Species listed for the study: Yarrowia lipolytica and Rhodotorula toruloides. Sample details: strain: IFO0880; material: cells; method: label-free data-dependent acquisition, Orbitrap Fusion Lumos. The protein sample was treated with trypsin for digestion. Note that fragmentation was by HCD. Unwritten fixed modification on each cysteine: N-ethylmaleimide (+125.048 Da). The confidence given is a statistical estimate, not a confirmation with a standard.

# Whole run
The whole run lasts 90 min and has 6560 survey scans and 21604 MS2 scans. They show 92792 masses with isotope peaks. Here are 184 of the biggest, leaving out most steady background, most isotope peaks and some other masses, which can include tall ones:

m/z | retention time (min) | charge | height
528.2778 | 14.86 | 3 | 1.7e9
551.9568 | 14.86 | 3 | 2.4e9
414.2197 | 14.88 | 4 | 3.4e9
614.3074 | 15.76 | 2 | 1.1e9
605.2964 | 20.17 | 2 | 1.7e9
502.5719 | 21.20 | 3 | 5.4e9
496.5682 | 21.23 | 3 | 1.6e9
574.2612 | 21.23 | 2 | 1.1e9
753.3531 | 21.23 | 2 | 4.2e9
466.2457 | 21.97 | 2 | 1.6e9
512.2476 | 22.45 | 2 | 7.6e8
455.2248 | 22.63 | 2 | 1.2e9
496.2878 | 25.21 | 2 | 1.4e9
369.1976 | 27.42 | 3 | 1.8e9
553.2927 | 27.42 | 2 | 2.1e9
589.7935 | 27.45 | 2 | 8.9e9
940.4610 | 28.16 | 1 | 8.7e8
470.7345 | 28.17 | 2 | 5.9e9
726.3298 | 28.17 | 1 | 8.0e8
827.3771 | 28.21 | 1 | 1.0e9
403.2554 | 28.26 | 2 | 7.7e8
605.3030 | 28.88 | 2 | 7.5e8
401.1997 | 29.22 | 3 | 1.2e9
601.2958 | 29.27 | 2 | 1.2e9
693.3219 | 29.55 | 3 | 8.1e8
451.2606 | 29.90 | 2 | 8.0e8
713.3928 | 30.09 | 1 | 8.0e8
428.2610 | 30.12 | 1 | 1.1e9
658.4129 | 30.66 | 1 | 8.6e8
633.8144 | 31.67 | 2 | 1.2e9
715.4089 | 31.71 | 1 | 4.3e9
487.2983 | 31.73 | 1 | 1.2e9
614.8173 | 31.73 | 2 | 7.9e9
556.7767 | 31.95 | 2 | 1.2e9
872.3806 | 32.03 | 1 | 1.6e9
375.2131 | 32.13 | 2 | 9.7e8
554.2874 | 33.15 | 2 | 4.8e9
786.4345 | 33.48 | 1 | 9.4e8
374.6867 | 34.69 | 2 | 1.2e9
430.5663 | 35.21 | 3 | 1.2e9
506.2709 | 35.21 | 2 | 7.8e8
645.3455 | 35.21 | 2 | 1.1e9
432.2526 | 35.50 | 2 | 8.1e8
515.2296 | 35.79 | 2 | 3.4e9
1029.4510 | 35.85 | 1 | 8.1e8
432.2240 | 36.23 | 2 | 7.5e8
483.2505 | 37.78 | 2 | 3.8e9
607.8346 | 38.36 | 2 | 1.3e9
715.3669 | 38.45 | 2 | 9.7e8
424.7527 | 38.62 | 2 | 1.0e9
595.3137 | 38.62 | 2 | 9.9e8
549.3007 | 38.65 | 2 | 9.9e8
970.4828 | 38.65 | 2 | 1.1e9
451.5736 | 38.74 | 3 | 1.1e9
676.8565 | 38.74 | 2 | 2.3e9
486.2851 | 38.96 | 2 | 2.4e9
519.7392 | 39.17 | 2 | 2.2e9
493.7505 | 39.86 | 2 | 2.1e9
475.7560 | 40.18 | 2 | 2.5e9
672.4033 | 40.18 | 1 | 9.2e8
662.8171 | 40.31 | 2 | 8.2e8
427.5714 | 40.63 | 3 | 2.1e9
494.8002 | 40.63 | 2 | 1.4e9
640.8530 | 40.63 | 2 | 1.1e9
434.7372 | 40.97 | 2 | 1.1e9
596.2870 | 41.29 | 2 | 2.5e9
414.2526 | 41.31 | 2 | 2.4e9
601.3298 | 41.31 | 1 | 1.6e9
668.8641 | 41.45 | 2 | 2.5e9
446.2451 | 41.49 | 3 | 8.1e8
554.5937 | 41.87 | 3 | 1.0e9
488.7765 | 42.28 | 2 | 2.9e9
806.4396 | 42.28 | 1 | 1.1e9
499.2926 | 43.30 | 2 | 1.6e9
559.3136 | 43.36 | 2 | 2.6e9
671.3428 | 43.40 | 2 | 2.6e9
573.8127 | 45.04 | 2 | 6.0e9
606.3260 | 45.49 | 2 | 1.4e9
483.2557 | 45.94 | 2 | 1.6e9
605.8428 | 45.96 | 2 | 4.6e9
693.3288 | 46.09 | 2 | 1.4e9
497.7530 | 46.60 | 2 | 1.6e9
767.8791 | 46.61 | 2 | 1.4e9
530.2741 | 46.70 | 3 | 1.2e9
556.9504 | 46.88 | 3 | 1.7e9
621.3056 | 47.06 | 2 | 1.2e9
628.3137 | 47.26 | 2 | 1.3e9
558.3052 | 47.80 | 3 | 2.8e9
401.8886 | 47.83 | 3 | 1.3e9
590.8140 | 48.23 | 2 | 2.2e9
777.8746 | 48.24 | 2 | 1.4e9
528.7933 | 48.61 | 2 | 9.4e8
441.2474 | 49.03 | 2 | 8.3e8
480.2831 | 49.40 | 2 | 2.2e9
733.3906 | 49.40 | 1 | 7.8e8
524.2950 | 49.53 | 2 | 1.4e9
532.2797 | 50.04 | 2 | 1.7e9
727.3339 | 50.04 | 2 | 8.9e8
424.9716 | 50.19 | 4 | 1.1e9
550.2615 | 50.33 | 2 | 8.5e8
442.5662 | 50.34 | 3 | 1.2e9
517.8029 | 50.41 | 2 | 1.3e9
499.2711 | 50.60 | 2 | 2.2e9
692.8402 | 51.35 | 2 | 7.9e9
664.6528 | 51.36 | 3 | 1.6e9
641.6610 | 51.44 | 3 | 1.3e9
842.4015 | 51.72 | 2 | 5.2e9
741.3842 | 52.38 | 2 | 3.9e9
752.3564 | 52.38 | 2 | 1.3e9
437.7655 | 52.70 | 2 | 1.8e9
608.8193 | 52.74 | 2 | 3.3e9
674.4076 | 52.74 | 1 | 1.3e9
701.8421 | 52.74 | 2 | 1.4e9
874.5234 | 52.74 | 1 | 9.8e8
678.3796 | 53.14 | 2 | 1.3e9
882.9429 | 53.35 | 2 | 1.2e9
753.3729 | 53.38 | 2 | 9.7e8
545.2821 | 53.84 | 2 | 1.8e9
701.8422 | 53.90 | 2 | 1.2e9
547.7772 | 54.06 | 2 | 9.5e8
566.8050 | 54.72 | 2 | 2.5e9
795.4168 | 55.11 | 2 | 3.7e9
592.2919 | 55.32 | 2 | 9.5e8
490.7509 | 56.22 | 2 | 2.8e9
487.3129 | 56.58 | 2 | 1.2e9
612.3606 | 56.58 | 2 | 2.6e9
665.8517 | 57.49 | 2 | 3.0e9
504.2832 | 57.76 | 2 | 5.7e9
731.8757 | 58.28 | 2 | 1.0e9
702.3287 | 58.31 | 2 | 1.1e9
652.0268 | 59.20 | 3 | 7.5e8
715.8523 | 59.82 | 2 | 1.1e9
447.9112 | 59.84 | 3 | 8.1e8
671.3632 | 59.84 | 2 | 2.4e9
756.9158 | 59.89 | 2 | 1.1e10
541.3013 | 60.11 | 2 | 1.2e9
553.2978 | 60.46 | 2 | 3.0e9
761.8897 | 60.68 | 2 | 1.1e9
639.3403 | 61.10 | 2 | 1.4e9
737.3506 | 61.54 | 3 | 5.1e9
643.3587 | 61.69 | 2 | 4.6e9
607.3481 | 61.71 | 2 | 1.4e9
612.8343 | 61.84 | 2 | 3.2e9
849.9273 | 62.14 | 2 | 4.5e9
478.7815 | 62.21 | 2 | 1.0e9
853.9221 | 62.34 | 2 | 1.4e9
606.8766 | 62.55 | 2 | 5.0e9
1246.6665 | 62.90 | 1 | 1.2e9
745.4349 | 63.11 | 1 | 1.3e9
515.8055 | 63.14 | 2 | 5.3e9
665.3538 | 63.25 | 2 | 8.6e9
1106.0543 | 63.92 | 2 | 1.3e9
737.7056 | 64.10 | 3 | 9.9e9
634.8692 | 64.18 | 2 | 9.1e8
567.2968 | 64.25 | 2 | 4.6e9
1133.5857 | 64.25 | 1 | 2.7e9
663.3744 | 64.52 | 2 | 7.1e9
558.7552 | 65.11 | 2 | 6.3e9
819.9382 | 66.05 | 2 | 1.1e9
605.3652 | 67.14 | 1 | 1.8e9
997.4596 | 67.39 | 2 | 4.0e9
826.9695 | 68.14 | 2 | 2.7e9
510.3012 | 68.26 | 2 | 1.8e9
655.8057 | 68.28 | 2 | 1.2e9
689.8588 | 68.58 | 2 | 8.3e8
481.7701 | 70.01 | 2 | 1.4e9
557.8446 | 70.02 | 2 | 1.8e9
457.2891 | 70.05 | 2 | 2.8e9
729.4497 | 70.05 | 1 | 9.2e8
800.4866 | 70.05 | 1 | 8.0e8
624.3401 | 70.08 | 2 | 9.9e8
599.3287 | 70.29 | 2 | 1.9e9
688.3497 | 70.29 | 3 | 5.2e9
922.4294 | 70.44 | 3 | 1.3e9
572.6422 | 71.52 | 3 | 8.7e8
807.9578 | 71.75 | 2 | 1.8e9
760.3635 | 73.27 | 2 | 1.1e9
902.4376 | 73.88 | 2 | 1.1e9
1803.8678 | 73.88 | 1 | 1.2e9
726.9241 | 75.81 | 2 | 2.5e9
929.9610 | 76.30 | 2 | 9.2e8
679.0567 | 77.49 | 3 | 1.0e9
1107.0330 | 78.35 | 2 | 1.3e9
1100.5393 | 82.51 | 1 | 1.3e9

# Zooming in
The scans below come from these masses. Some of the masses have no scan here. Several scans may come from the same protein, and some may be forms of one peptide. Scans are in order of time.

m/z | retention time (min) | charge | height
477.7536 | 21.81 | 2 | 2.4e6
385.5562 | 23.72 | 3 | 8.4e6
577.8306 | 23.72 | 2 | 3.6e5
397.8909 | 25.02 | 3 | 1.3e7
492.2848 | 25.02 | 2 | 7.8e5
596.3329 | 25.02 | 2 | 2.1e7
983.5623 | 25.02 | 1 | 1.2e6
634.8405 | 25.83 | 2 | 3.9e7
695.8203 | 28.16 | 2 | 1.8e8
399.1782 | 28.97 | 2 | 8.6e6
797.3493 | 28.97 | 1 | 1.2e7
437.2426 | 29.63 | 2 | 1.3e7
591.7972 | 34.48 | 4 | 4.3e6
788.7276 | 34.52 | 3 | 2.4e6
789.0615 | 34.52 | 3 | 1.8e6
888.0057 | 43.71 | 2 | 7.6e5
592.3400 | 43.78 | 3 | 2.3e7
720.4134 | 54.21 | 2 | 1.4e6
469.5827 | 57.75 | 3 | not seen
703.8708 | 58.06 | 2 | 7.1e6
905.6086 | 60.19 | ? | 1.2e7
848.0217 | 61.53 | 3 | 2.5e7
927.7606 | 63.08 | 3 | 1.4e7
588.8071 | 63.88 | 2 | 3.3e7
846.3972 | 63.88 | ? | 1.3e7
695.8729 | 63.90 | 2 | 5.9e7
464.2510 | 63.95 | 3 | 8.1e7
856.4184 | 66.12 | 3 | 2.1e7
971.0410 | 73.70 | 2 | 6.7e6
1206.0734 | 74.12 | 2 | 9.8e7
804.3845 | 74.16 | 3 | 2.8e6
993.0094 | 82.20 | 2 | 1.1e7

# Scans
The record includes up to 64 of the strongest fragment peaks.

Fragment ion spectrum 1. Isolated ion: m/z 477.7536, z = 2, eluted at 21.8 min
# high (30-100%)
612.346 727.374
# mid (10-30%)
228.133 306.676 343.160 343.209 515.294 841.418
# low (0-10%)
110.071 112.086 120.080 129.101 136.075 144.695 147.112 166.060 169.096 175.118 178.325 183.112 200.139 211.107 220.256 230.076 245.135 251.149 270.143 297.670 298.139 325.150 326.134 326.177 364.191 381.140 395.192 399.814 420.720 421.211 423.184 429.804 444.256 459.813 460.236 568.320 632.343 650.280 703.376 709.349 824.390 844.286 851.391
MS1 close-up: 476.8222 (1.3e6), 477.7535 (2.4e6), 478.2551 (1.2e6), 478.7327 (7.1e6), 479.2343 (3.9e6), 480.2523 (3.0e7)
Sequence: LNDPATPAR, probability 0.99
Protein: Uncharacterized protein (FGENESH: predicted gene_6.292, A0A0K3CCM3)
Fragment ions: 175.118 (y1) | 343.209 (y3) | 444.256 (y4) | 515.294 (y5) | 612.346 (y6) | 306.676 (y6(2+)) | 727.374 (y7) | 364.191 (y7(2+)) | 841.418 (y8) | 421.211 (y8(2+)) | 228.133 (b2) | 343.160 (b3) | 709.349 (b7) | 326.177 (y3-NH3) | 297.670 (y6-H2O(2+)) | 824.390 (y8-NH3) | 211.107 (b2-NH3) | 325.150 (b3-H2O) | 326.134 (b3-NH3) | 423.184 (b4-NH3) | 200.139 (a2) | 169.096 (internal PA) | 230.076 (internal ND) | 270.143 (internal PAT) | 112.086 (imm(R-NH3))

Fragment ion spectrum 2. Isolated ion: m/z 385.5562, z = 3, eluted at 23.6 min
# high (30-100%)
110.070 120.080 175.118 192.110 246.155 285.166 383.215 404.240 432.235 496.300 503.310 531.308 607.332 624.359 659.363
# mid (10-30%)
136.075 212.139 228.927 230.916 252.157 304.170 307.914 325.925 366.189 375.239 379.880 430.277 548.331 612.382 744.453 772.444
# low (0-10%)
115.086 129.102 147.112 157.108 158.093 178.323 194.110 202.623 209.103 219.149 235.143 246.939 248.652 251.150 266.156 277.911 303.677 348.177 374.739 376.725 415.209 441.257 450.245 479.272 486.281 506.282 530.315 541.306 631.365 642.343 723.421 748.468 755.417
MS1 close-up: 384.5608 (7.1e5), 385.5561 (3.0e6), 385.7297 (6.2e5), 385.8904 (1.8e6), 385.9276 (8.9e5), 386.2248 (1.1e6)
Sequence: RQFVQLHAR, probability 0.99
Protein: Uncharacterized protein (FGENESH: predicted gene_6.292, A0A0K3CCM3)
Fragment ions: 175.118 (y1) | 246.155 (y2) | 383.215 (y3) | 192.110 (y3(2+)) | 496.300 (y4) | 248.652 (y4(2+)) | 624.359 (y5) | 723.421 (y6) | 285.166 (b2) | 432.235 (b3) | 531.308 (b4) | 266.156 (b4(2+)) | 659.363 (b5) | 772.444 (b6) | 157.108 (y1-H2O) | 158.093 (y1-NH3) | 366.189 (y3-NH3) | 479.272 (y4-NH3) | 607.332 (y5-NH3) | 304.170 (y5-NH3(2+)) | 415.209 (b3-NH3) | 642.343 (b5-NH3) | 755.417 (b6-NH3) | 404.240 (a3) | 503.310 (a4) | 631.365 (a5) | 744.453 (a6) | 379.880 (p-NH3(3+)) | 209.103 (internal HA) | 251.150 (internal LH) | 450.245 (internal QLHA) | 110.070 (imm(H)) | 120.080 (imm(F))

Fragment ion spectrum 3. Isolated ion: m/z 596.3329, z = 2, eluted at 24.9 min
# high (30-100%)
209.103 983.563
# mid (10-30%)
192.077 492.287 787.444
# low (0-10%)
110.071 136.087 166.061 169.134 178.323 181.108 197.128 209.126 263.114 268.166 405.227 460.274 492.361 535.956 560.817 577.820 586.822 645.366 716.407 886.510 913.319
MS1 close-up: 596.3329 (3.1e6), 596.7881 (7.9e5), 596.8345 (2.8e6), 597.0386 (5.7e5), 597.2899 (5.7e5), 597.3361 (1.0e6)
Sequence: AHPVAAAQSALR, probability 0.99
Protein: BY PROTMAP: gi|472587746|gb|EMS25242.1| zinc finger, RING-type domain containing protein [Rhodosporidium toruloides NP11] gi|647398806|emb|CDR43040.1| RHTO0S07e07118g1_1 [Rhodosporidium toruloides] (FGENESH: predicted gene_7.226, A0A0K3CHL8)
Fragment ions: 645.366 (y6) | 716.407 (y7) | 787.444 (y8) | 886.510 (y9) | 983.563 (y10) | 492.287 (y10(2+)) | 560.817 (y11(2+)) | 209.103 (b2) | 405.227 (b4) | 181.108 (a2) | 169.134 (internal PV-CO) | 197.128 (internal PV) | 268.166 (internal PVA) | 110.071 (imm(H))

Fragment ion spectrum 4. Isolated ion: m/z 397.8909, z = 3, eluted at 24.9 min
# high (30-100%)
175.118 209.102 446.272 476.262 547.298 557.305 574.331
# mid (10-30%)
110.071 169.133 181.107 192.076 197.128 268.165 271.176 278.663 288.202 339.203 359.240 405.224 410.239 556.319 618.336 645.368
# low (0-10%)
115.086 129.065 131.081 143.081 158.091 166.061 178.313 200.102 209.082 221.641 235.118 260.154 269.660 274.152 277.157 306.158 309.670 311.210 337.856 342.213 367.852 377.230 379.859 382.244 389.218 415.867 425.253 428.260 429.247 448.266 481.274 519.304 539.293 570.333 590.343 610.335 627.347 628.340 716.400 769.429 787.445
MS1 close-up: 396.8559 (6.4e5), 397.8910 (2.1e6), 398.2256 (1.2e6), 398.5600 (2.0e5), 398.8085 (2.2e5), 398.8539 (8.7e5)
The same neutral mass as scan 3, at another charge and at about the same time. The peaks in common include scan 3's b2, b4, y6, y7 and y8.
Sequence: AHPVAAAQSALR, probability 0.99
Protein: BY PROTMAP: gi|472587746|gb|EMS25242.1| zinc finger, RING-type domain containing protein [Rhodosporidium toruloides NP11] gi|647398806|emb|CDR43040.1| RHTO0S07e07118g1_1 [Rhodosporidium toruloides] (FGENESH: predicted gene_7.226, A0A0K3CHL8)
Fragment ions: 175.118 (y1) | 288.202 (y2) | 359.240 (y3) | 446.272 (y4) | 574.331 (y5) | 645.368 (y6) | 716.400 (y7) | 787.445 (y8) | 209.102 (b2) | 306.158 (b3) | 405.224 (b4) | 476.262 (b5) | 547.298 (b6) | 274.152 (b6(2+)) | 618.336 (b7) | 309.670 (b7(2+)) | 158.091 (y1-NH3) | 271.176 (y2-NH3) | 342.213 (y3-NH3) | 428.260 (y4-H2O) | 429.247 (y4-NH3) | 556.319 (y5-H2O) | 557.305 (y5-NH3) | 278.663 (y5-H2O(2+)) | 628.340 (y6-NH3) | 769.429 (y8-H2O) | 181.107 (a2) | 377.230 (a4) | 448.266 (a5) | 519.304 (a6) | 590.343 (a7) | 115.086 (internal AA-CO) | 143.081 (internal AA) | 169.133 (internal PV-CO) | 197.128 (internal PV) | 200.102 (internal AQ) | 235.118 (internal HP) | 268.165 (internal PVA) | 339.203 (internal PVAA) | 410.239 (internal PVAAA) | 110.071 (imm(H))

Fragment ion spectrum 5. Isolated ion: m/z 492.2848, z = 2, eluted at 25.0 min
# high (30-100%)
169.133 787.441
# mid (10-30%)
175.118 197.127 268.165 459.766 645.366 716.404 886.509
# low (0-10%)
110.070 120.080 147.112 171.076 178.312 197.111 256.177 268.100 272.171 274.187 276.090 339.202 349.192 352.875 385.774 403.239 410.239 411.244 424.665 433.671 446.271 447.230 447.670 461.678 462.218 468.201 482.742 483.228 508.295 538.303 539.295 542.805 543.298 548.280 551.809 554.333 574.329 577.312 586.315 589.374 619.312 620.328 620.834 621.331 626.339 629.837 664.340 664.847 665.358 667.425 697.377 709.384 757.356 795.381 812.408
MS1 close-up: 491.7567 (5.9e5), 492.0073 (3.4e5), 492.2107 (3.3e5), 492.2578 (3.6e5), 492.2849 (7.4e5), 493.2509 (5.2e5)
Against scan 4, this peptide measures about 208.10 Da lighter. The two peak together, so the shorter may have broken off the longer in the ion source. The peaks in common include that scan's y1, y4, y5, y6, y7 and y8. Moved by the same mass: scan 4's b4 to 197.127 (b2 here), b5 to 268.165 (b3 here), b6 to 339.202 (b4 here), b7 to 410.239 (b5 here).
Sequence: PVAAAQSALR, probability 0.99
Protein: BY PROTMAP: gi|472587746|gb|EMS25242.1| zinc finger, RING-type domain containing protein [Rhodosporidium toruloides NP11] gi|647398806|emb|CDR43040.1| RHTO0S07e07118g1_1 [Rhodosporidium toruloides] (FGENESH: predicted gene_7.226, A0A0K3CHL8)
Fragment ions: 175.118 (y1) | 446.271 (y4) | 574.329 (y5) | 645.366 (y6) | 716.404 (y7) | 787.441 (y8) | 886.509 (y9) | 197.127 (b2) | 268.165 (b3) | 339.202 (b4) | 410.239 (b5) | 169.133 (a2)

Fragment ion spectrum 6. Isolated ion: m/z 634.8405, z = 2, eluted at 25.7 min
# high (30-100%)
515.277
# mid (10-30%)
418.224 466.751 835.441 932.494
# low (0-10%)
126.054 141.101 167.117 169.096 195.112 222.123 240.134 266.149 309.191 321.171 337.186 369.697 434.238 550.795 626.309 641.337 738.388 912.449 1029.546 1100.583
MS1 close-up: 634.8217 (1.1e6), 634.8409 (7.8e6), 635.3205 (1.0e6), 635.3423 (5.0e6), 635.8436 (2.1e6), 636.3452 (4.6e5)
Sequence: APAPPPPPPASNR, probability 0.99
Protein: P-loop containing nucleoside triphosphate hydrolase protein (AAT19DRAFT_15801, A0A2T0A4V6)
Fragment ions: 641.337 (y6) | 321.171 (y6(2+)) | 738.388 (y7) | 369.697 (y7(2+)) | 835.441 (y8) | 418.224 (y8(2+)) | 932.494 (y9) | 466.751 (y9(2+)) | 1029.546 (y10) | 515.277 (y10(2+)) | 1100.583 (y11) | 550.795 (y11(2+)) | 169.096 (b2) | 240.134 (b3) | 337.186 (b4) | 434.238 (b5) | 222.123 (b3-H2O) | 141.101 (a2) | 309.191 (a4) | 167.117 (internal PP-CO) | 195.112 (internal PP) | 266.149 (internal PAP)

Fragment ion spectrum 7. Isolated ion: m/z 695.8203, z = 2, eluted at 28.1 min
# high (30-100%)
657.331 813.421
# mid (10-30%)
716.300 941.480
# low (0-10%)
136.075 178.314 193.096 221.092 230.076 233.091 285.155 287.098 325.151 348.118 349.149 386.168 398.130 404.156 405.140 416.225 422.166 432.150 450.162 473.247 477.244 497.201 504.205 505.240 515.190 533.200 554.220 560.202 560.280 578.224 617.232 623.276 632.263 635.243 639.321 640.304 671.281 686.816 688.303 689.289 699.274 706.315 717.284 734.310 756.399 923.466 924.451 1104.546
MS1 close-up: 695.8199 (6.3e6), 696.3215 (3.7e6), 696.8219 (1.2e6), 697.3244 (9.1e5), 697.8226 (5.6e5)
Sequence: GGDGYQGVPSGPSGR, probability 0.99
Protein: RNA helicase (FGENESH: predicted gene_1.663, A0A0K3C877)
Fragment ions: 416.225 (y4) | 473.247 (y5) | 560.280 (y6) | 657.331 (y7) | 756.399 (y8) | 813.421 (y9) | 941.480 (y10) | 1104.546 (y11) | 230.076 (b3) | 287.098 (b4) | 450.162 (b5) | 578.224 (b6) | 635.243 (b7) | 734.310 (b8) | 639.321 (y7-H2O) | 640.304 (y7-NH3) | 923.466 (y10-H2O) | 924.451 (y10-NH3) | 432.150 (b5-H2O) | 617.232 (b7-H2O) | 716.300 (b8-H2O) | 717.284 (b8-NH3) | 422.166 (a5) | 706.315 (a8) | 686.816 (p-H2O(2+)) | 193.096 (internal GY-CO) | 221.092 (internal GY) | 285.155 (internal QGV) | 349.149 (internal GYQ) | 136.075 (imm(Y))

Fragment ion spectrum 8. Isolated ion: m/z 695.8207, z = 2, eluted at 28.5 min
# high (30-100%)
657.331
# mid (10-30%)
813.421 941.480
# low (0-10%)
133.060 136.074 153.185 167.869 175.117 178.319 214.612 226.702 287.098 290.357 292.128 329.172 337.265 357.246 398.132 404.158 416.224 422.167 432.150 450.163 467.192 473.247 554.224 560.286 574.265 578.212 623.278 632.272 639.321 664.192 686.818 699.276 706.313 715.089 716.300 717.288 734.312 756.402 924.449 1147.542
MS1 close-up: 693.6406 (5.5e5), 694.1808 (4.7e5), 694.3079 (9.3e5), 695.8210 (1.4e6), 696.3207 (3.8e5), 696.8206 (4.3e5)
Same precursor as scan 7 and at about the same time. The peaks in common include that scan's b8, y4, y5, y6, y7, y8, y9 and y10.
Sequence: GGDGYQGVPSGPSGR, probability 0.99
Protein: RNA helicase (FGENESH: predicted gene_1.663, A0A0K3C877)
Fragment ions: 175.117 (y1) | 416.224 (y4) | 473.247 (y5) | 560.286 (y6) | 657.331 (y7) | 329.172 (y7(2+)) | 756.402 (y8) | 813.421 (y9) | 941.480 (y10) | 287.098 (b4) | 450.163 (b5) | 578.212 (b6) | 734.312 (b8) | 639.321 (y7-H2O) | 924.449 (y10-NH3) | 432.150 (b5-H2O) | 716.300 (b8-H2O) | 717.288 (b8-NH3) | 422.167 (a5) | 706.313 (a8) | 686.818 (p-H2O(2+)) | 292.128 (internal YQ) | 136.074 (imm(Y))

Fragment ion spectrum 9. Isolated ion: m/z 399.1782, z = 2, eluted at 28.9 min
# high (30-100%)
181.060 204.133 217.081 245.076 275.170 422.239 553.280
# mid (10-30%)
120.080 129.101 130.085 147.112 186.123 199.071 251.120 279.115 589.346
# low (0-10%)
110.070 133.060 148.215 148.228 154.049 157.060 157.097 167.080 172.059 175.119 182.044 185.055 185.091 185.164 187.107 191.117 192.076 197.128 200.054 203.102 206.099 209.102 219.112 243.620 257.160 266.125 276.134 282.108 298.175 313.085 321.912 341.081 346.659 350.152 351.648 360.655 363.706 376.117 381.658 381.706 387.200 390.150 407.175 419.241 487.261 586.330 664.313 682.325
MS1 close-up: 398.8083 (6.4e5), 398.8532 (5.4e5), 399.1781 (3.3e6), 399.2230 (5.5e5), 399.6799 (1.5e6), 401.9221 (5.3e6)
Sequence: DEMFAGK, probability 0.99
Protein: Glucose-6-phosphate isomerase (AAT19DRAFT_9589, A0A2T0A2N0)
Fragment ions: 147.112 (y1) | 204.133 (y2) | 275.170 (y3) | 422.239 (y4) | 553.280 (y5) | 682.325 (y6) | 245.076 (b2) | 376.117 (b3) | 129.101 (y1-H2O) | 130.085 (y1-NH3) | 186.123 (y2-H2O) | 187.107 (y2-NH3) | 257.160 (y3-H2O) | 664.313 (y6-H2O) | 217.081 (a2) | 191.117 (internal FA-CO) | 219.112 (internal FA) | 251.120 (internal MF-CO) | 276.134 (internal FAG) | 279.115 (internal MF) | 350.152 (internal MFA) | 407.175 (internal MFAG) | 120.080 (imm(F))

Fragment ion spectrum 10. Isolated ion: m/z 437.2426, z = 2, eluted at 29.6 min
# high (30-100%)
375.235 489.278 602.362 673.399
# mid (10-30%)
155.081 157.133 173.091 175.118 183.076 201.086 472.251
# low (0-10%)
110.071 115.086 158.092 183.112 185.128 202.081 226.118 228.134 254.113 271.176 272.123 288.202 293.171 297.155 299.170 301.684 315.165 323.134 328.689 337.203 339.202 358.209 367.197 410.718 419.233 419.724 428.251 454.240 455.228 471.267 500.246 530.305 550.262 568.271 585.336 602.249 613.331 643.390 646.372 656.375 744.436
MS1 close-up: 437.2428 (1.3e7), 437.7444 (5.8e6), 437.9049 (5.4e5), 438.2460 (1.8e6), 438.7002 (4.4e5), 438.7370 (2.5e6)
Sequence: EAALNSIR, probability 0.99
Protein: RNA helicase (FGENESH: predicted gene_1.663, A0A0K3C877)
Fragment ions: 175.118 (y1) | 288.202 (y2) | 375.235 (y3) | 489.278 (y4) | 602.362 (y5) | 301.684 (y5(2+)) | 673.399 (y6) | 337.203 (y6(2+)) | 744.436 (y7) | 201.086 (b2) | 272.123 (b3) | 158.092 (y1-NH3) | 271.176 (y2-NH3) | 358.209 (y3-NH3) | 471.267 (y4-H2O) | 472.251 (y4-NH3) | 585.336 (y5-NH3) | 293.171 (y5-NH3(2+)) | 656.375 (y6-NH3) | 328.689 (y6-NH3(2+)) | 183.076 (b2-H2O) | 254.113 (b3-H2O) | 367.197 (b4-H2O) | 568.271 (b6-H2O) | 173.091 (a2) | 157.133 (internal AL-CO) | 185.128 (internal AL) | 202.081 (internal NS) | 228.134 (internal LN) | 297.155 (internal LNS-H2O) | 299.170 (internal ALN) | 315.165 (internal LNS) | 428.251 (internal LNSI)

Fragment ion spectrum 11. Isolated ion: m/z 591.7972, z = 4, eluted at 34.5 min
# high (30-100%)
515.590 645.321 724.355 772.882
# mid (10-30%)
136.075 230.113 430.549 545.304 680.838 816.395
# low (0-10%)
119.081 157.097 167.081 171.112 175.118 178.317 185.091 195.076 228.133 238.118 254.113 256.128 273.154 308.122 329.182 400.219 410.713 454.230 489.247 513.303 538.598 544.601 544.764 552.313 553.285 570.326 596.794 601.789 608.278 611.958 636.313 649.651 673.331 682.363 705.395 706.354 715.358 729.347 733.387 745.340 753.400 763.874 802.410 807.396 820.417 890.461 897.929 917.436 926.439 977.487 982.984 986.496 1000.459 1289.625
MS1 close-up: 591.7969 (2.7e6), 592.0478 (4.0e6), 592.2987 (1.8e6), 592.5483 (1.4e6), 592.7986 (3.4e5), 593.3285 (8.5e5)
Sequence: TQVALGYSPSAPSQSHAHPSSVR, probability 0.99
Protein: BY PROTMAP: gi|647400045|emb|CDR45150.1| RHTO0S10e05556g1_1 [Rhodosporidium toruloides] (FGENESH: predicted gene_6.174, A0A0K3CJP9)
Fragment ions: 175.118 (y1) | 545.304 (y5) | 273.154 (y5(2+)) | 682.363 (y6) | 753.400 (y7) | 890.461 (y8) | 977.487 (y9) | 489.247 (y9(2+)) | 596.794 (y11(2+)) | 1289.625 (y12) | 645.321 (y12(2+)) | 430.549 (y12(3+)) | 680.838 (y13(2+)) | 454.230 (y13(3+)) | 724.355 (y14(2+)) | 772.882 (y15(2+)) | 515.590 (y15(3+)) | 816.395 (y16(2+)) | 544.601 (y16(3+)) | 897.929 (y17(2+)) | 926.439 (y18(2+)) | 982.984 (y19(2+)) | 230.113 (b2) | 329.182 (b3) | 400.219 (b4) | 513.303 (b5) | 570.326 (b6) | 733.387 (b7) | 820.417 (b8) | 544.764 (y10-NH3(2+)) | 636.313 (y12-H2O(2+)) | 763.874 (y15-H2O(2+)) | 807.396 (y16-H2O(2+)) | 917.436 (y18-H2O(2+)) | 552.313 (b6-H2O) | 802.410 (b8-H2O) | 986.496 (b10-H2O) | 705.395 (a7) | 157.097 (internal SP-CO) | 167.081 (internal SP-H2O) | 171.112 (internal VA) | 185.091 (internal SP) | 228.133 (internal QV) | 238.118 (internal PSA-H2O) | 256.128 (internal PSA) | 308.122 (internal GYS) | 608.278 (internal PSQSHA) | 136.075 (imm(Y))

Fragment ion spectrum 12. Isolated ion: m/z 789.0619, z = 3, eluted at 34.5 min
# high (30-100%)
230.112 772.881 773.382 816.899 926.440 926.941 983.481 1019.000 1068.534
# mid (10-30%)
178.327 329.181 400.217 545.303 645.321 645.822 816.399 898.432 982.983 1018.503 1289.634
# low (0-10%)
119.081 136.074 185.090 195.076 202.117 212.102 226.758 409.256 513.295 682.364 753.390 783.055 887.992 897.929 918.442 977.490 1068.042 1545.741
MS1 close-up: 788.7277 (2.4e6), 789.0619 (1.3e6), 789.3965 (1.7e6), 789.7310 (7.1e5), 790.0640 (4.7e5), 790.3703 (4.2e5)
Sequence: TQVALGYSPSAPSQSHAHPSSVR with an M+1 precursor, probability 0.99
Protein: BY PROTMAP: gi|647400045|emb|CDR45150.1| RHTO0S10e05556g1_1 [Rhodosporidium toruloides] (FGENESH: predicted gene_6.174, A0A0K3CJP9)
Fragment ions: 545.303 (y5) | 682.364 (y6) | 753.390 (y7) | 977.490 (y9) | 1289.634 (y12) | 645.321 (y12(2+)) | 772.881 (y15(2+)) | 816.399 (y16(2+)) | 897.929 (y17(2+)) | 926.440 (y18(2+)) | 982.983 (y19(2+)) | 1018.503 (y20(2+)) | 1068.042 (y21(2+)) | 230.112 (b2) | 329.181 (b3) | 400.217 (b4) | 513.295 (b5) | 212.102 (b2-H2O) | 202.117 (a2) | 783.055 (p-NH3(3+)) | 185.090 (internal SP) | 136.074 (imm(Y)) | 645.822 (y12(2+) iso1) | 773.382 (y15(2+) iso1) | 816.899 (y16(2+) iso1) | 898.432 (y17(2+) iso1) | 926.941 (y18(2+) iso1) | 983.481 (y19(2+) iso1) | 1019.000 (y20(2+) iso1)

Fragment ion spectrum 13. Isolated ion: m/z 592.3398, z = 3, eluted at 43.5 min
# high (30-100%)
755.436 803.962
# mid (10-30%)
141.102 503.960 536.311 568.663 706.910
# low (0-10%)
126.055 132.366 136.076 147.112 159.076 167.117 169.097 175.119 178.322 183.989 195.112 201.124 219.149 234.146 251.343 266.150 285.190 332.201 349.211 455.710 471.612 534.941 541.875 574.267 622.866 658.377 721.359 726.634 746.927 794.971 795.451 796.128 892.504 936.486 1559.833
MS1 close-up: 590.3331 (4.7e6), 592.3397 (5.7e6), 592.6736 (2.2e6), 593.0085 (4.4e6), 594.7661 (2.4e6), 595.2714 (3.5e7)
Sequence: APPPPAPVRPGAPPAIGGR, probability 0.90
Protein: P-loop containing nucleoside triphosphate hydrolase protein (AAT19DRAFT_15801, A0A2T0A4V6)
Fragment ions: 175.119 (y1) | 795.451 (y9) | 892.504 (y10) | 622.866 (y13(2+)) | 658.377 (y14(2+)) | 706.910 (y15(2+)) | 755.436 (y16(2+)) | 503.960 (y16(3+)) | 803.962 (y17(2+)) | 536.311 (y17(3+)) | 568.663 (y18(3+)) | 169.097 (b2) | 266.150 (b3) | 746.927 (y16-NH3(2+)) | 141.102 (a2) | 167.117 (internal PP-CO) | 195.112 (internal PP)

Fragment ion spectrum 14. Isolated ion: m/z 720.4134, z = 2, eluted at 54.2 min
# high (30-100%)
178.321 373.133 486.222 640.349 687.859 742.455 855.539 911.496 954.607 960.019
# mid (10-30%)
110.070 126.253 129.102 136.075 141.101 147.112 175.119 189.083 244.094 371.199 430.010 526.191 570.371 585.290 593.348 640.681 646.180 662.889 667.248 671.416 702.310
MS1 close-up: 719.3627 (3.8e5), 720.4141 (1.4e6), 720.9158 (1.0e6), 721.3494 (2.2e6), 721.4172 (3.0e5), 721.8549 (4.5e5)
Sequence: DGAEIVIATPGRLK, probability 0.99
Protein: RNA helicase (FGENESH: predicted gene_1.663, A0A0K3C877)
Fragment ions: 147.112 (y1) | 570.371 (y5) | 671.416 (y6) | 742.455 (y7) | 855.539 (y8) | 954.607 (y9) | 662.889 (y13(2+)) | 244.094 (b3) | 373.133 (b4) | 486.222 (b5) | 585.290 (b6) | 129.102 (y1-H2O)

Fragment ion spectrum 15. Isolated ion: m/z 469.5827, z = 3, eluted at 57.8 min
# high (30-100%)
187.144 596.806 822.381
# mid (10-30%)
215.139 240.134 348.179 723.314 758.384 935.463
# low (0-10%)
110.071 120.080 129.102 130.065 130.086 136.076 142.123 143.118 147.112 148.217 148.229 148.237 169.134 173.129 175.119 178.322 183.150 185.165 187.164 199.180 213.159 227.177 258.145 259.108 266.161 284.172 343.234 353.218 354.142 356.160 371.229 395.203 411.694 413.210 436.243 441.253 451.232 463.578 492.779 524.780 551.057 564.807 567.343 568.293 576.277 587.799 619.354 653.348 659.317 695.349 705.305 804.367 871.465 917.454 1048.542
Sequence: TLGSLIVM[+15.9949]YEHK, probability 0.99
Protein: Glucose-6-phosphate isomerase (AAT19DRAFT_9589, A0A2T0A2N0)
Fragment ions: 147.112 (y1) | 284.172 (y2) | 413.210 (y3) | 576.277 (y4) | 723.314 (y5) | 822.381 (y6) | 411.694 (y6(2+)) | 935.463 (y7) | 1048.542 (y8) | 524.780 (y8(2+)) | 568.293 (y9(2+)) | 596.806 (y10(2+)) | 653.348 (y11(2+)) | 215.139 (b2) | 129.102 (y1-H2O) | 130.086 (y1-NH3) | 266.161 (y2-H2O) | 395.203 (y3-H2O) | 659.317 (y5-CH4SO) | 705.305 (y5-H2O) | 758.384 (y6-CH4SO) | 804.367 (y6-H2O) | 871.465 (y7-CH4SO) | 917.454 (y7-H2O) | 492.779 (y8-CH4SO(2+)) | 564.807 (y10-CH4SO(2+)) | 587.799 (y10-H2O(2+)) | 567.343 (b6-H2O) | 187.144 (a2) | 463.578 (p-H2O(3+)) | 185.165 (internal IV-CO) | 199.180 (internal LI-CO) | 213.159 (internal IV) | 227.177 (internal LI) | 240.134 (internal LGS-H2O) | 258.145 (internal LGS) | 371.229 (internal LGSL) | 110.071 (imm(H)) | 136.076 (imm(Y))

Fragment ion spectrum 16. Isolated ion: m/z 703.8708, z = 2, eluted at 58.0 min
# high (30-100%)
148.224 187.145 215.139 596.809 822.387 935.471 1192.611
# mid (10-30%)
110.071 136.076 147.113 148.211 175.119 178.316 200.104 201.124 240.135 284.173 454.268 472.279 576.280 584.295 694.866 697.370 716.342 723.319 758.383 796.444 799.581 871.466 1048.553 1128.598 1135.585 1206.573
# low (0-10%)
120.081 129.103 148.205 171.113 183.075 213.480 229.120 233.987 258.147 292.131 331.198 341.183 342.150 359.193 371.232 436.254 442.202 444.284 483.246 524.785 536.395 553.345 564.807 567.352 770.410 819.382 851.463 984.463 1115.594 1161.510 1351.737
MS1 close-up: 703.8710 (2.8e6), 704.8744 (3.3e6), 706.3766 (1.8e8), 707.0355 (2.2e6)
Same neutral mass as scan 15, at another charge and at about the same time. Shared peaks include that scan's y2, y4, y5, y6, y7, y8, y8(2+) and y10(2+).
Sequence: TLGSLIVM[+15.9949]YEHK, probability 0.99
Protein: Glucose-6-phosphate isomerase (AAT19DRAFT_9589, A0A2T0A2N0)
Fragment ions: 147.113 (y1) | 284.173 (y2) | 576.280 (y4) | 723.319 (y5) | 822.387 (y6) | 935.471 (y7) | 1048.553 (y8) | 524.785 (y8(2+)) | 1135.585 (y9) | 1192.611 (y10) | 596.809 (y10(2+)) | 215.139 (b2) | 359.193 (b4) | 472.279 (b5) | 129.103 (y1-H2O) | 758.383 (y6-CH4SO) | 871.466 (y7-CH4SO) | 564.807 (y10-CH4SO(2+)) | 341.183 (b4-H2O) | 454.268 (b5-H2O) | 567.352 (b6-H2O) | 187.145 (a2) | 331.198 (a4) | 444.284 (a5) | 694.866 (p-H2O(2+)) | 171.113 (internal LG) | 201.124 (internal SL) | 240.135 (internal LGS-H2O) | 258.147 (internal LGS) | 371.232 (internal LGSL) | 110.071 (imm(H)) | 136.076 (imm(Y))

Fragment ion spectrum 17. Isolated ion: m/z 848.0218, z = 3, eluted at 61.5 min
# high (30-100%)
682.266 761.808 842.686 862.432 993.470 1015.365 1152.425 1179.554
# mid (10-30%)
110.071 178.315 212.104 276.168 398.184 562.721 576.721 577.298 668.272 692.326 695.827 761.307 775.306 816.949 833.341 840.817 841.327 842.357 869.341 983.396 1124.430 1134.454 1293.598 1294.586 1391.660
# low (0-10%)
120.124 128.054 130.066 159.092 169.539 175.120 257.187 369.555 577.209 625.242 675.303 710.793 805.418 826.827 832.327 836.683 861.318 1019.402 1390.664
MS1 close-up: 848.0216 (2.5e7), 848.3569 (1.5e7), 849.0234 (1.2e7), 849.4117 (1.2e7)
Sequence: CSGCREEHPNWMGIDATETR, probability 0.99
Protein: DUF866-domain-containing protein (AAT19DRAFT_13799, A0A2T0A9S7)
Fragment ions: 175.120 (y1) | 276.168 (y2) | 577.298 (y5) | 692.326 (y6) | 805.418 (y7) | 862.432 (y8) | 993.470 (y9) | 1179.554 (y10) | 1293.598 (y11) | 1390.664 (y12) | 695.827 (y12(2+)) | 1015.365 (b7) | 1152.425 (b8) | 576.721 (b8(2+)) | 625.242 (b9(2+)) | 682.266 (b10(2+)) | 775.306 (b11(2+)) | 840.817 (b12(2+)) | 869.341 (b13(2+)) | 983.396 (b15(2+)) | 675.303 (y6-NH3) | 1124.430 (a8) | 842.357 (p-NH3(3+)) | 212.104 (internal PN) | 398.184 (internal PNW) | 110.071 (imm(H)) | 159.092 (imm(W)) | 842.686 (p-NH3(3+) iso1) | 1391.660 (y12 iso1)

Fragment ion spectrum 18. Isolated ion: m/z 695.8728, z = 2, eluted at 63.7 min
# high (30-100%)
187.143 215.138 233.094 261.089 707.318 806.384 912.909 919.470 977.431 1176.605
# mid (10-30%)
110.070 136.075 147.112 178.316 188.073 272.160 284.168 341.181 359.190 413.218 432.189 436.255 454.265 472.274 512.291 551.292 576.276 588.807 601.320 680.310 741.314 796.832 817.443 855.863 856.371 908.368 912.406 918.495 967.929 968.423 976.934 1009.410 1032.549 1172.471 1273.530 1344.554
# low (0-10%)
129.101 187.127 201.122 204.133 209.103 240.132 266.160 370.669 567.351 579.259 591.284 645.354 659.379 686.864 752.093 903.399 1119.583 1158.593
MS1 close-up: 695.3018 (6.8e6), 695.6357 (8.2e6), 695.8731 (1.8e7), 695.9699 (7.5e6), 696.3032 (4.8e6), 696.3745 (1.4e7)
Against scan 15, this peptide measures about 16.00 Da lighter. Recurring here: that scan's b2, y1, y2, y3 and y4. Shifted by that mass, divided by the ion's charge: that scan's y5 to 707.318, y6 to 806.384, y7 to 919.470, y8 to 1032.549, y10(2+) to 588.807.
Sequence: TLGSLIVMYEHK, probability 0.99
Protein: Glucose-6-phosphate isomerase (AAT19DRAFT_9589, A0A2T0A2N0)
Fragment ions: 147.112 (y1) | 284.168 (y2) | 413.218 (y3) | 576.276 (y4) | 707.318 (y5) | 806.384 (y6) | 919.470 (y7) | 1032.549 (y8) | 1119.583 (y9) | 1176.605 (y10) | 588.807 (y10(2+)) | 645.354 (y11(2+)) | 215.138 (b2) | 272.160 (b3) | 359.190 (b4) | 472.274 (b5) | 129.101 (y1-H2O) | 266.160 (y2-H2O) | 551.292 (y9-H2O(2+)) | 1158.593 (y10-H2O) | 341.181 (b4-H2O) | 454.265 (b5-H2O) | 567.351 (b6-H2O) | 187.143 (a2) | 686.864 (p-H2O(2+)) | 201.122 (internal SL) | 110.070 (imm(H)) | 136.075 (imm(Y))
Probably mixed in: MEITQHATYTCTFCGK/3 at m/z 695.30, with 204.133 (y2) | 261.089 (b2) | 432.189 (y3) | 579.259 (y4) | 680.310 (y5) | 1009.410 (y7) | 1172.471 (y8) | 1344.554 (y10)

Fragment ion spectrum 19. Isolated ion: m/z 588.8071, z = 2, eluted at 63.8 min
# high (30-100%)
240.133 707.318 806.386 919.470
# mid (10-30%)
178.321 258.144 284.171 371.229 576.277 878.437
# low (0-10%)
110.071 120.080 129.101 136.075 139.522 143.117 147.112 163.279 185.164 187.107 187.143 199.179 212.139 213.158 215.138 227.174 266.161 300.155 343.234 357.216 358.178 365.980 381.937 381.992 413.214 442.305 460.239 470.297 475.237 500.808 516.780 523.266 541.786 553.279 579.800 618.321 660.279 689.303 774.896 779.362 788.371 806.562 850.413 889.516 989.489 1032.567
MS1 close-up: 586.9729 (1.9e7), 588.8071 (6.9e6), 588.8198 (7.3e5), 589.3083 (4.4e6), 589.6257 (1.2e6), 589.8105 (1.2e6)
Against scan 18, the neutral mass is about 214.13 Da lighter. The two peak together, so the shorter may have broken off the longer in the ion source. Recurring here: scan 18's y1, y2, y3, y4, y5, y6 and y7. Moved by the same mass: scan 18's b5 to 258.144 (b3 here).
Sequence: GSLIVMYEHK, probability 0.99
Protein: Glucose-6-phosphate isomerase (AAT19DRAFT_9589, A0A2T0A2N0)
Fragment ions: 147.112 (y1) | 284.171 (y2) | 413.214 (y3) | 576.277 (y4) | 707.318 (y5) | 806.386 (y6) | 919.470 (y7) | 460.239 (y7(2+)) | 516.780 (y8(2+)) | 258.144 (b3) | 371.229 (b4) | 470.297 (b5) | 129.101 (y1-H2O) | 266.161 (y2-H2O) | 689.303 (y5-H2O) | 788.371 (y6-H2O) | 240.133 (b3-H2O) | 343.234 (a4) | 442.305 (a5) | 579.800 (p-H2O(2+)) | 185.164 (internal IV-CO) | 199.179 (internal LI-CO) | 213.158 (internal IV) | 227.174 (internal LI) | 110.071 (imm(H)) | 136.075 (imm(Y))

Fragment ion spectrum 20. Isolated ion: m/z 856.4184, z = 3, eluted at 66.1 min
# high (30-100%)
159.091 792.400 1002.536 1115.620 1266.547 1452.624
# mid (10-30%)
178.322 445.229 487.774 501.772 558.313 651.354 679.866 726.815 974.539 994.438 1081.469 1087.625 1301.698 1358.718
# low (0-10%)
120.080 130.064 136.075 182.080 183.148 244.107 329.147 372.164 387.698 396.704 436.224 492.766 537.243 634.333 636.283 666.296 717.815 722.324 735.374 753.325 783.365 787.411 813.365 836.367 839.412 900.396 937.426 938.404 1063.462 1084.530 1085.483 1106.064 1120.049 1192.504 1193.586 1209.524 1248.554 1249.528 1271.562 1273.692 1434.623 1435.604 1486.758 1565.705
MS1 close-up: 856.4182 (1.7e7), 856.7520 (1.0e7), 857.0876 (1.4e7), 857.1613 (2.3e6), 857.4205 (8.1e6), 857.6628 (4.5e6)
Sequence: RVSYQTGPIIWGQSGTNGQHAFY, probability 0.99
Protein: Glucose-6-phosphate isomerase (AAT19DRAFT_9589, A0A2T0A2N0)
Fragment ions: 182.080 (y1) | 329.147 (y2) | 537.243 (y4) | 722.324 (y6) | 836.367 (y7) | 937.426 (y8) | 994.438 (y9) | 1081.469 (y10) | 1209.524 (y11) | 1266.547 (y12) | 1452.624 (y13) | 726.815 (y13(2+)) | 1565.705 (y14) | 783.365 (y14(2+)) | 634.333 (b5) | 735.374 (b6) | 792.400 (b7) | 396.704 (b7(2+)) | 445.229 (b8(2+)) | 1002.536 (b9) | 501.772 (b9(2+)) | 1115.620 (b10) | 558.313 (b10(2+)) | 1301.698 (b11) | 651.354 (b11(2+)) | 1358.718 (b12) | 679.866 (b12(2+)) | 787.411 (b14(2+)) | 1084.530 (b20(2+)) | 1120.049 (b21(2+)) | 1193.586 (b22(2+)) | 1063.462 (y10-H2O) | 1192.504 (y11-NH3) | 1249.528 (y12-NH3) | 1434.623 (y13-H2O) | 1435.604 (y13-NH3) | 717.815 (y13-H2O(2+)) | 120.080 (b2-NH3(2+)) | 387.698 (b7-H2O(2+)) | 436.224 (b8-H2O(2+)) | 492.766 (b9-H2O(2+)) | 974.539 (a9) | 1087.625 (a10) | 244.107 (internal WG) | 372.164 (internal WGQ) | 136.075 (imm(Y)) | 159.091 (imm(W))

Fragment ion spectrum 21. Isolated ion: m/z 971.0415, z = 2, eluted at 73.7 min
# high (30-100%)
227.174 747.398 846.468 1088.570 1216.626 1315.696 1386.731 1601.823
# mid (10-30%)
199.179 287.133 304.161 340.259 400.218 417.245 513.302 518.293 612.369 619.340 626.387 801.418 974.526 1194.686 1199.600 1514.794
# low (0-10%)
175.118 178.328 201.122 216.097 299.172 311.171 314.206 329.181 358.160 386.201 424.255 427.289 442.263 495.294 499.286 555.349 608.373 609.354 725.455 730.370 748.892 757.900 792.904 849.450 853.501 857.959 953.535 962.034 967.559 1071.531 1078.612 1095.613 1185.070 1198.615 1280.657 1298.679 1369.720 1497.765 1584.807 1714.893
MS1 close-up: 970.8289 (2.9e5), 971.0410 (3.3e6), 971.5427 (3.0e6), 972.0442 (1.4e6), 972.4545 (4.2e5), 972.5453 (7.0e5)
Sequence: ILISQAVQNQVQTTLER, probability 0.99
Protein: P-loop containing nucleoside triphosphate hydrolase protein (AAT19DRAFT_15801, A0A2T0A4V6)
Fragment ions: 175.118 (y1) | 304.161 (y2) | 417.245 (y3) | 518.293 (y4) | 619.340 (y5) | 747.398 (y6) | 846.468 (y7) | 974.526 (y8) | 1088.570 (y9) | 1216.626 (y10) | 1315.696 (y11) | 1386.731 (y12) | 1514.794 (y13) | 757.900 (y13(2+)) | 1601.823 (y14) | 801.418 (y14(2+)) | 1714.893 (y15) | 857.959 (y15(2+)) | 227.174 (b2) | 340.259 (b3) | 427.289 (b4) | 555.349 (b5) | 626.387 (b6) | 725.455 (b7) | 967.559 (b9) | 1095.613 (b10) | 1194.686 (b11) | 287.133 (y2-NH3) | 400.218 (y3-NH3) | 730.370 (y6-NH3) | 1198.615 (y10-H2O) | 1199.600 (y10-NH3) | 1298.679 (y11-NH3) | 1497.765 (y13-NH3) | 748.892 (y13-H2O(2+)) | 1584.807 (y14-NH3) | 792.904 (y14-NH3(2+)) | 849.450 (y15-NH3(2+)) | 608.373 (b6-H2O) | 609.354 (b6-NH3) | 199.179 (a2) | 962.034 (p-H2O(2+)) | 201.122 (internal IS) | 216.097 (internal SQ) | 299.172 (internal QAV) | 311.171 (internal ISQ-H2O) | 314.206 (internal LIS) | 329.181 (internal ISQ) | 386.201 (internal SQAV) | 442.263 (internal LISQ)

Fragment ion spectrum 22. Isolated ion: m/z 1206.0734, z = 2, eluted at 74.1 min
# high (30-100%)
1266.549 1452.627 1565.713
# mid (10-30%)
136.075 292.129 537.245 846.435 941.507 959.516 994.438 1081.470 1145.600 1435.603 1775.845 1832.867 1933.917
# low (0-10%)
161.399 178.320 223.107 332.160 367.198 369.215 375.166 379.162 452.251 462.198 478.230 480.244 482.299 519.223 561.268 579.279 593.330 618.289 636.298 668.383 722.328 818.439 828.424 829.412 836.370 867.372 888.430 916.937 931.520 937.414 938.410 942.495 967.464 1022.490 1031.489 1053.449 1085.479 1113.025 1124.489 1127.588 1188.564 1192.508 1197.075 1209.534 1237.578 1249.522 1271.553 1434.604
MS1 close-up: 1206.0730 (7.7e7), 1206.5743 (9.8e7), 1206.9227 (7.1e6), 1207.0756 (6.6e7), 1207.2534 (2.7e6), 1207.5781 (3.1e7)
Compared with scan 20, this peptide measures about 156.10 Da lighter. The peaks in common include that scan's y7, y8, y9, y10, y11, y12, y13 and y14. Moved by the same mass: scan 20's b5 to 478.230 (b4 here), b6 to 579.279 (b5 here), b7 to 636.298 (b6 here), b9 to 846.435 (b8 here), b10 to 959.516 (b9 here).
Sequence: VSYQTGPIIWGQSGTNGQHAFY, probability 0.99
Protein: Glucose-6-phosphate isomerase (AAT19DRAFT_9589, A0A2T0A2N0)
Fragment ions: 537.245 (y4) | 722.328 (y6) | 836.370 (y7) | 937.414 (y8) | 994.438 (y9) | 1081.470 (y10) | 1209.534 (y11) | 1266.549 (y12) | 1452.627 (y13) | 1565.713 (y14) | 1775.845 (y16) | 888.430 (y16(2+)) | 1832.867 (y17) | 916.937 (y17(2+)) | 1933.917 (y18) | 967.464 (y18(2+)) | 1031.489 (y19(2+)) | 1113.025 (y20(2+)) | 478.230 (b4) | 579.279 (b5) | 636.298 (b6) | 846.435 (b8) | 959.516 (b9) | 1145.600 (b10) | 1192.508 (y11-NH3) | 1249.522 (y12-NH3) | 1434.604 (y13-H2O) | 1435.603 (y13-NH3) | 1022.490 (y19-H2O(2+)) | 332.160 (b3-H2O) | 561.268 (b5-H2O) | 618.289 (b6-H2O) | 828.424 (b8-H2O) | 829.412 (b8-NH3) | 941.507 (b9-H2O) | 942.495 (b9-NH3) | 1127.588 (b10-H2O) | 818.439 (a8) | 931.520 (a9) | 1197.075 (p-H2O(2+)) | 292.129 (internal YQ) | 369.215 (internal TGPI) | 379.162 (internal SYQ) | 136.075 (imm(Y)) | 938.410 (y8 iso1)

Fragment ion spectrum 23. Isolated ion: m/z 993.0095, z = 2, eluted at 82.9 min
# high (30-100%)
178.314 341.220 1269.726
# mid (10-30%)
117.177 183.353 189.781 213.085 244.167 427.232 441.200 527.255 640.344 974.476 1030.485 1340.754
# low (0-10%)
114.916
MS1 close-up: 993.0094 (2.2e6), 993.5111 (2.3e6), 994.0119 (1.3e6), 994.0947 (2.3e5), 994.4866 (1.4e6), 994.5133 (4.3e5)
Sequence: GSQEGWAPSNYLQLIPPK, probability 0.60
Protein: P-loop containing nucleoside triphosphate hydrolase protein (AAT19DRAFT_15801, A0A2T0A4V6), if the peptide is right
Fragment ions: 244.167 (y2) | 341.220 (y3) | 1269.726 (y11) | 1340.754 (y12)

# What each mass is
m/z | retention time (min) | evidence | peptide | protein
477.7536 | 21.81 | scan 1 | LNDPATPAR | Uncharacterized protein (A0A0K3CCM3)
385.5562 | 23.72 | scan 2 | RQFVQLHAR | Uncharacterized protein (A0A0K3CCM3)
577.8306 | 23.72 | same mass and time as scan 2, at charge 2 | RQFVQLHAR | Uncharacterized protein (A0A0K3CCM3)
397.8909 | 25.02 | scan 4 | AHPVAAAQSALR | BY PROTMAP: gi|472587746|gb|EMS25242.1| zinc finger, RING-type domain containing protein [Rhodosporidium toruloides NP11] gi|647398806|emb|CDR43040.1| RHTO0S07e07118g1_1 [Rhodosporidium toruloides] (A0A0K3CHL8)
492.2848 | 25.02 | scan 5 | PVAAAQSALR | BY PROTMAP: gi|472587746|gb|EMS25242.1| zinc finger, RING-type domain containing protein [Rhodosporidium toruloides NP11] gi|647398806|emb|CDR43040.1| RHTO0S07e07118g1_1 [Rhodosporidium toruloides] (A0A0K3CHL8)
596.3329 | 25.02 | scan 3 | AHPVAAAQSALR | BY PROTMAP: gi|472587746|gb|EMS25242.1| zinc finger, RING-type domain containing protein [Rhodosporidium toruloides NP11] gi|647398806|emb|CDR43040.1| RHTO0S07e07118g1_1 [Rhodosporidium toruloides] (A0A0K3CHL8)
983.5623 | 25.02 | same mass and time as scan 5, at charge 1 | PVAAAQSALR | BY PROTMAP: gi|472587746|gb|EMS25242.1| zinc finger, RING-type domain containing protein [Rhodosporidium toruloides NP11] gi|647398806|emb|CDR43040.1| RHTO0S07e07118g1_1 [Rhodosporidium toruloides] (A0A0K3CHL8)
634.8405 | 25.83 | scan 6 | APAPPPPPPASNR | P-loop containing nucleoside triphosphate hydrolase protein (A0A2T0A4V6)
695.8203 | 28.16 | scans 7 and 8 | GGDGYQGVPSGPSGR | RNA helicase (A0A0K3C877)
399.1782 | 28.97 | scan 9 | DEMFAGK | Glucose-6-phosphate isomerase (A0A2T0A2N0)
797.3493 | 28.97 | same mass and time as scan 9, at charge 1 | DEMFAGK | Glucose-6-phosphate isomerase (A0A2T0A2N0)
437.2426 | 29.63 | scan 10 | EAALNSIR | RNA helicase (A0A0K3C877)
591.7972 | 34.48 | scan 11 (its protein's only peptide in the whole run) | TQVALGYSPSAPSQSHAHPSSVR | BY PROTMAP: gi|647400045|emb|CDR45150.1| RHTO0S10e05556g1_1 [Rhodosporidium toruloides] (A0A0K3CJP9) (rests on one peptide)
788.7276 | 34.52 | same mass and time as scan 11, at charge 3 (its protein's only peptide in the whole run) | TQVALGYSPSAPSQSHAHPSSVR | BY PROTMAP: gi|647400045|emb|CDR45150.1| RHTO0S10e05556g1_1 [Rhodosporidium toruloides] (A0A0K3CJP9) (rests on one peptide)
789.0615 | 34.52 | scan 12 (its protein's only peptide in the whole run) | TQVALGYSPSAPSQSHAHPSSVR with an M+1 precursor | BY PROTMAP: gi|647400045|emb|CDR45150.1| RHTO0S10e05556g1_1 [Rhodosporidium toruloides] (A0A0K3CJP9) (rests on one peptide)
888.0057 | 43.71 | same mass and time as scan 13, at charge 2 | APPPPAPVRPGAPPAIGGR | P-loop containing nucleoside triphosphate hydrolase protein (A0A2T0A4V6)
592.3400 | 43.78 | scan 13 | APPPPAPVRPGAPPAIGGR | P-loop containing nucleoside triphosphate hydrolase protein (A0A2T0A4V6)
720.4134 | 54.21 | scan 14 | DGAEIVIATPGRLK | RNA helicase (A0A0K3C877)
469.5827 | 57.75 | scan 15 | TLGSLIVM[+15.9949]YEHK | Glucose-6-phosphate isomerase (A0A2T0A2N0)
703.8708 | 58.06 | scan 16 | TLGSLIVM[+15.9949]YEHK | Glucose-6-phosphate isomerase (A0A2T0A2N0)
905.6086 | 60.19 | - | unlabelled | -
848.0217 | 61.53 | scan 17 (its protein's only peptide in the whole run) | CSGCREEHPNWMGIDATETR | DUF866-domain-containing protein (A0A2T0A9S7) (rests on one peptide)
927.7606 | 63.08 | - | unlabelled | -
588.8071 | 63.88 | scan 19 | GSLIVMYEHK | Glucose-6-phosphate isomerase (A0A2T0A2N0)
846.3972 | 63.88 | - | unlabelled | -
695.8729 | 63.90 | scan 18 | TLGSLIVMYEHK | Glucose-6-phosphate isomerase (A0A2T0A2N0)
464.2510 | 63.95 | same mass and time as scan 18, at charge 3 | TLGSLIVMYEHK | Glucose-6-phosphate isomerase (A0A2T0A2N0)
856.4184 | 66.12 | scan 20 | RVSYQTGPIIWGQSGTNGQHAFY | Glucose-6-phosphate isomerase (A0A2T0A2N0)
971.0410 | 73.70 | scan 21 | ILISQAVQNQVQTTLER | P-loop containing nucleoside triphosphate hydrolase protein (A0A2T0A4V6)
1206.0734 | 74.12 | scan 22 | VSYQTGPIIWGQSGTNGQHAFY | Glucose-6-phosphate isomerase (A0A2T0A2N0)
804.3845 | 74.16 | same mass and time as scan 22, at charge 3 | VSYQTGPIIWGQSGTNGQHAFY | Glucose-6-phosphate isomerase (A0A2T0A2N0)
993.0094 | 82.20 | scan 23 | GSQEGWAPSNYLQLIPPK (uncertain) | P-loop containing nucleoside triphosphate hydrolase protein (A0A2T0A4V6), if the peptide is right

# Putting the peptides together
- Scans 1 and 2: 2 peptides of Uncharacterized protein (FGENESH: predicted gene_6.292, A0A0K3CCM3). These scans cover residues 29-37 and 240-248 of its 616 residues.
- Scans 3, 4 and 5: 2 peptides of BY PROTMAP: gi|472587746|gb|EMS25242.1| zinc finger, RING-type domain containing protein [Rhodosporidium toruloides NP11] gi|647398806|emb|CDR43040.1| RHTO0S07e07118g1_1 [Rhodosporidium toruloides] (FGENESH: predicted gene_7.226, A0A0K3CHL8). These scans cover residues 27-38 of its 609 residues.
- Scans 6, 13 and 21: 3 peptides of P-loop containing nucleoside triphosphate hydrolase protein (AAT19DRAFT_15801, A0A2T0A4V6). These scans cover residues 857-873, 1274-1286 and 1313-1331 of its 1392 residues. Scan 23 may belong here too.
- Scans 7, 8, 10 and 14: 3 peptides of RNA helicase (FGENESH: predicted gene_1.663, A0A0K3C877). These scans cover residues 158-172, 590-603 and 789-796 of its 903 residues.
- Scans 9, 15, 16, 18, 19, 20 and 22: 5 peptides of Glucose-6-phosphate isomerase (AAT19DRAFT_9589, A0A2T0A2N0). These scans cover residues 86-92, 372-394 and 484-495 of its 551 residues.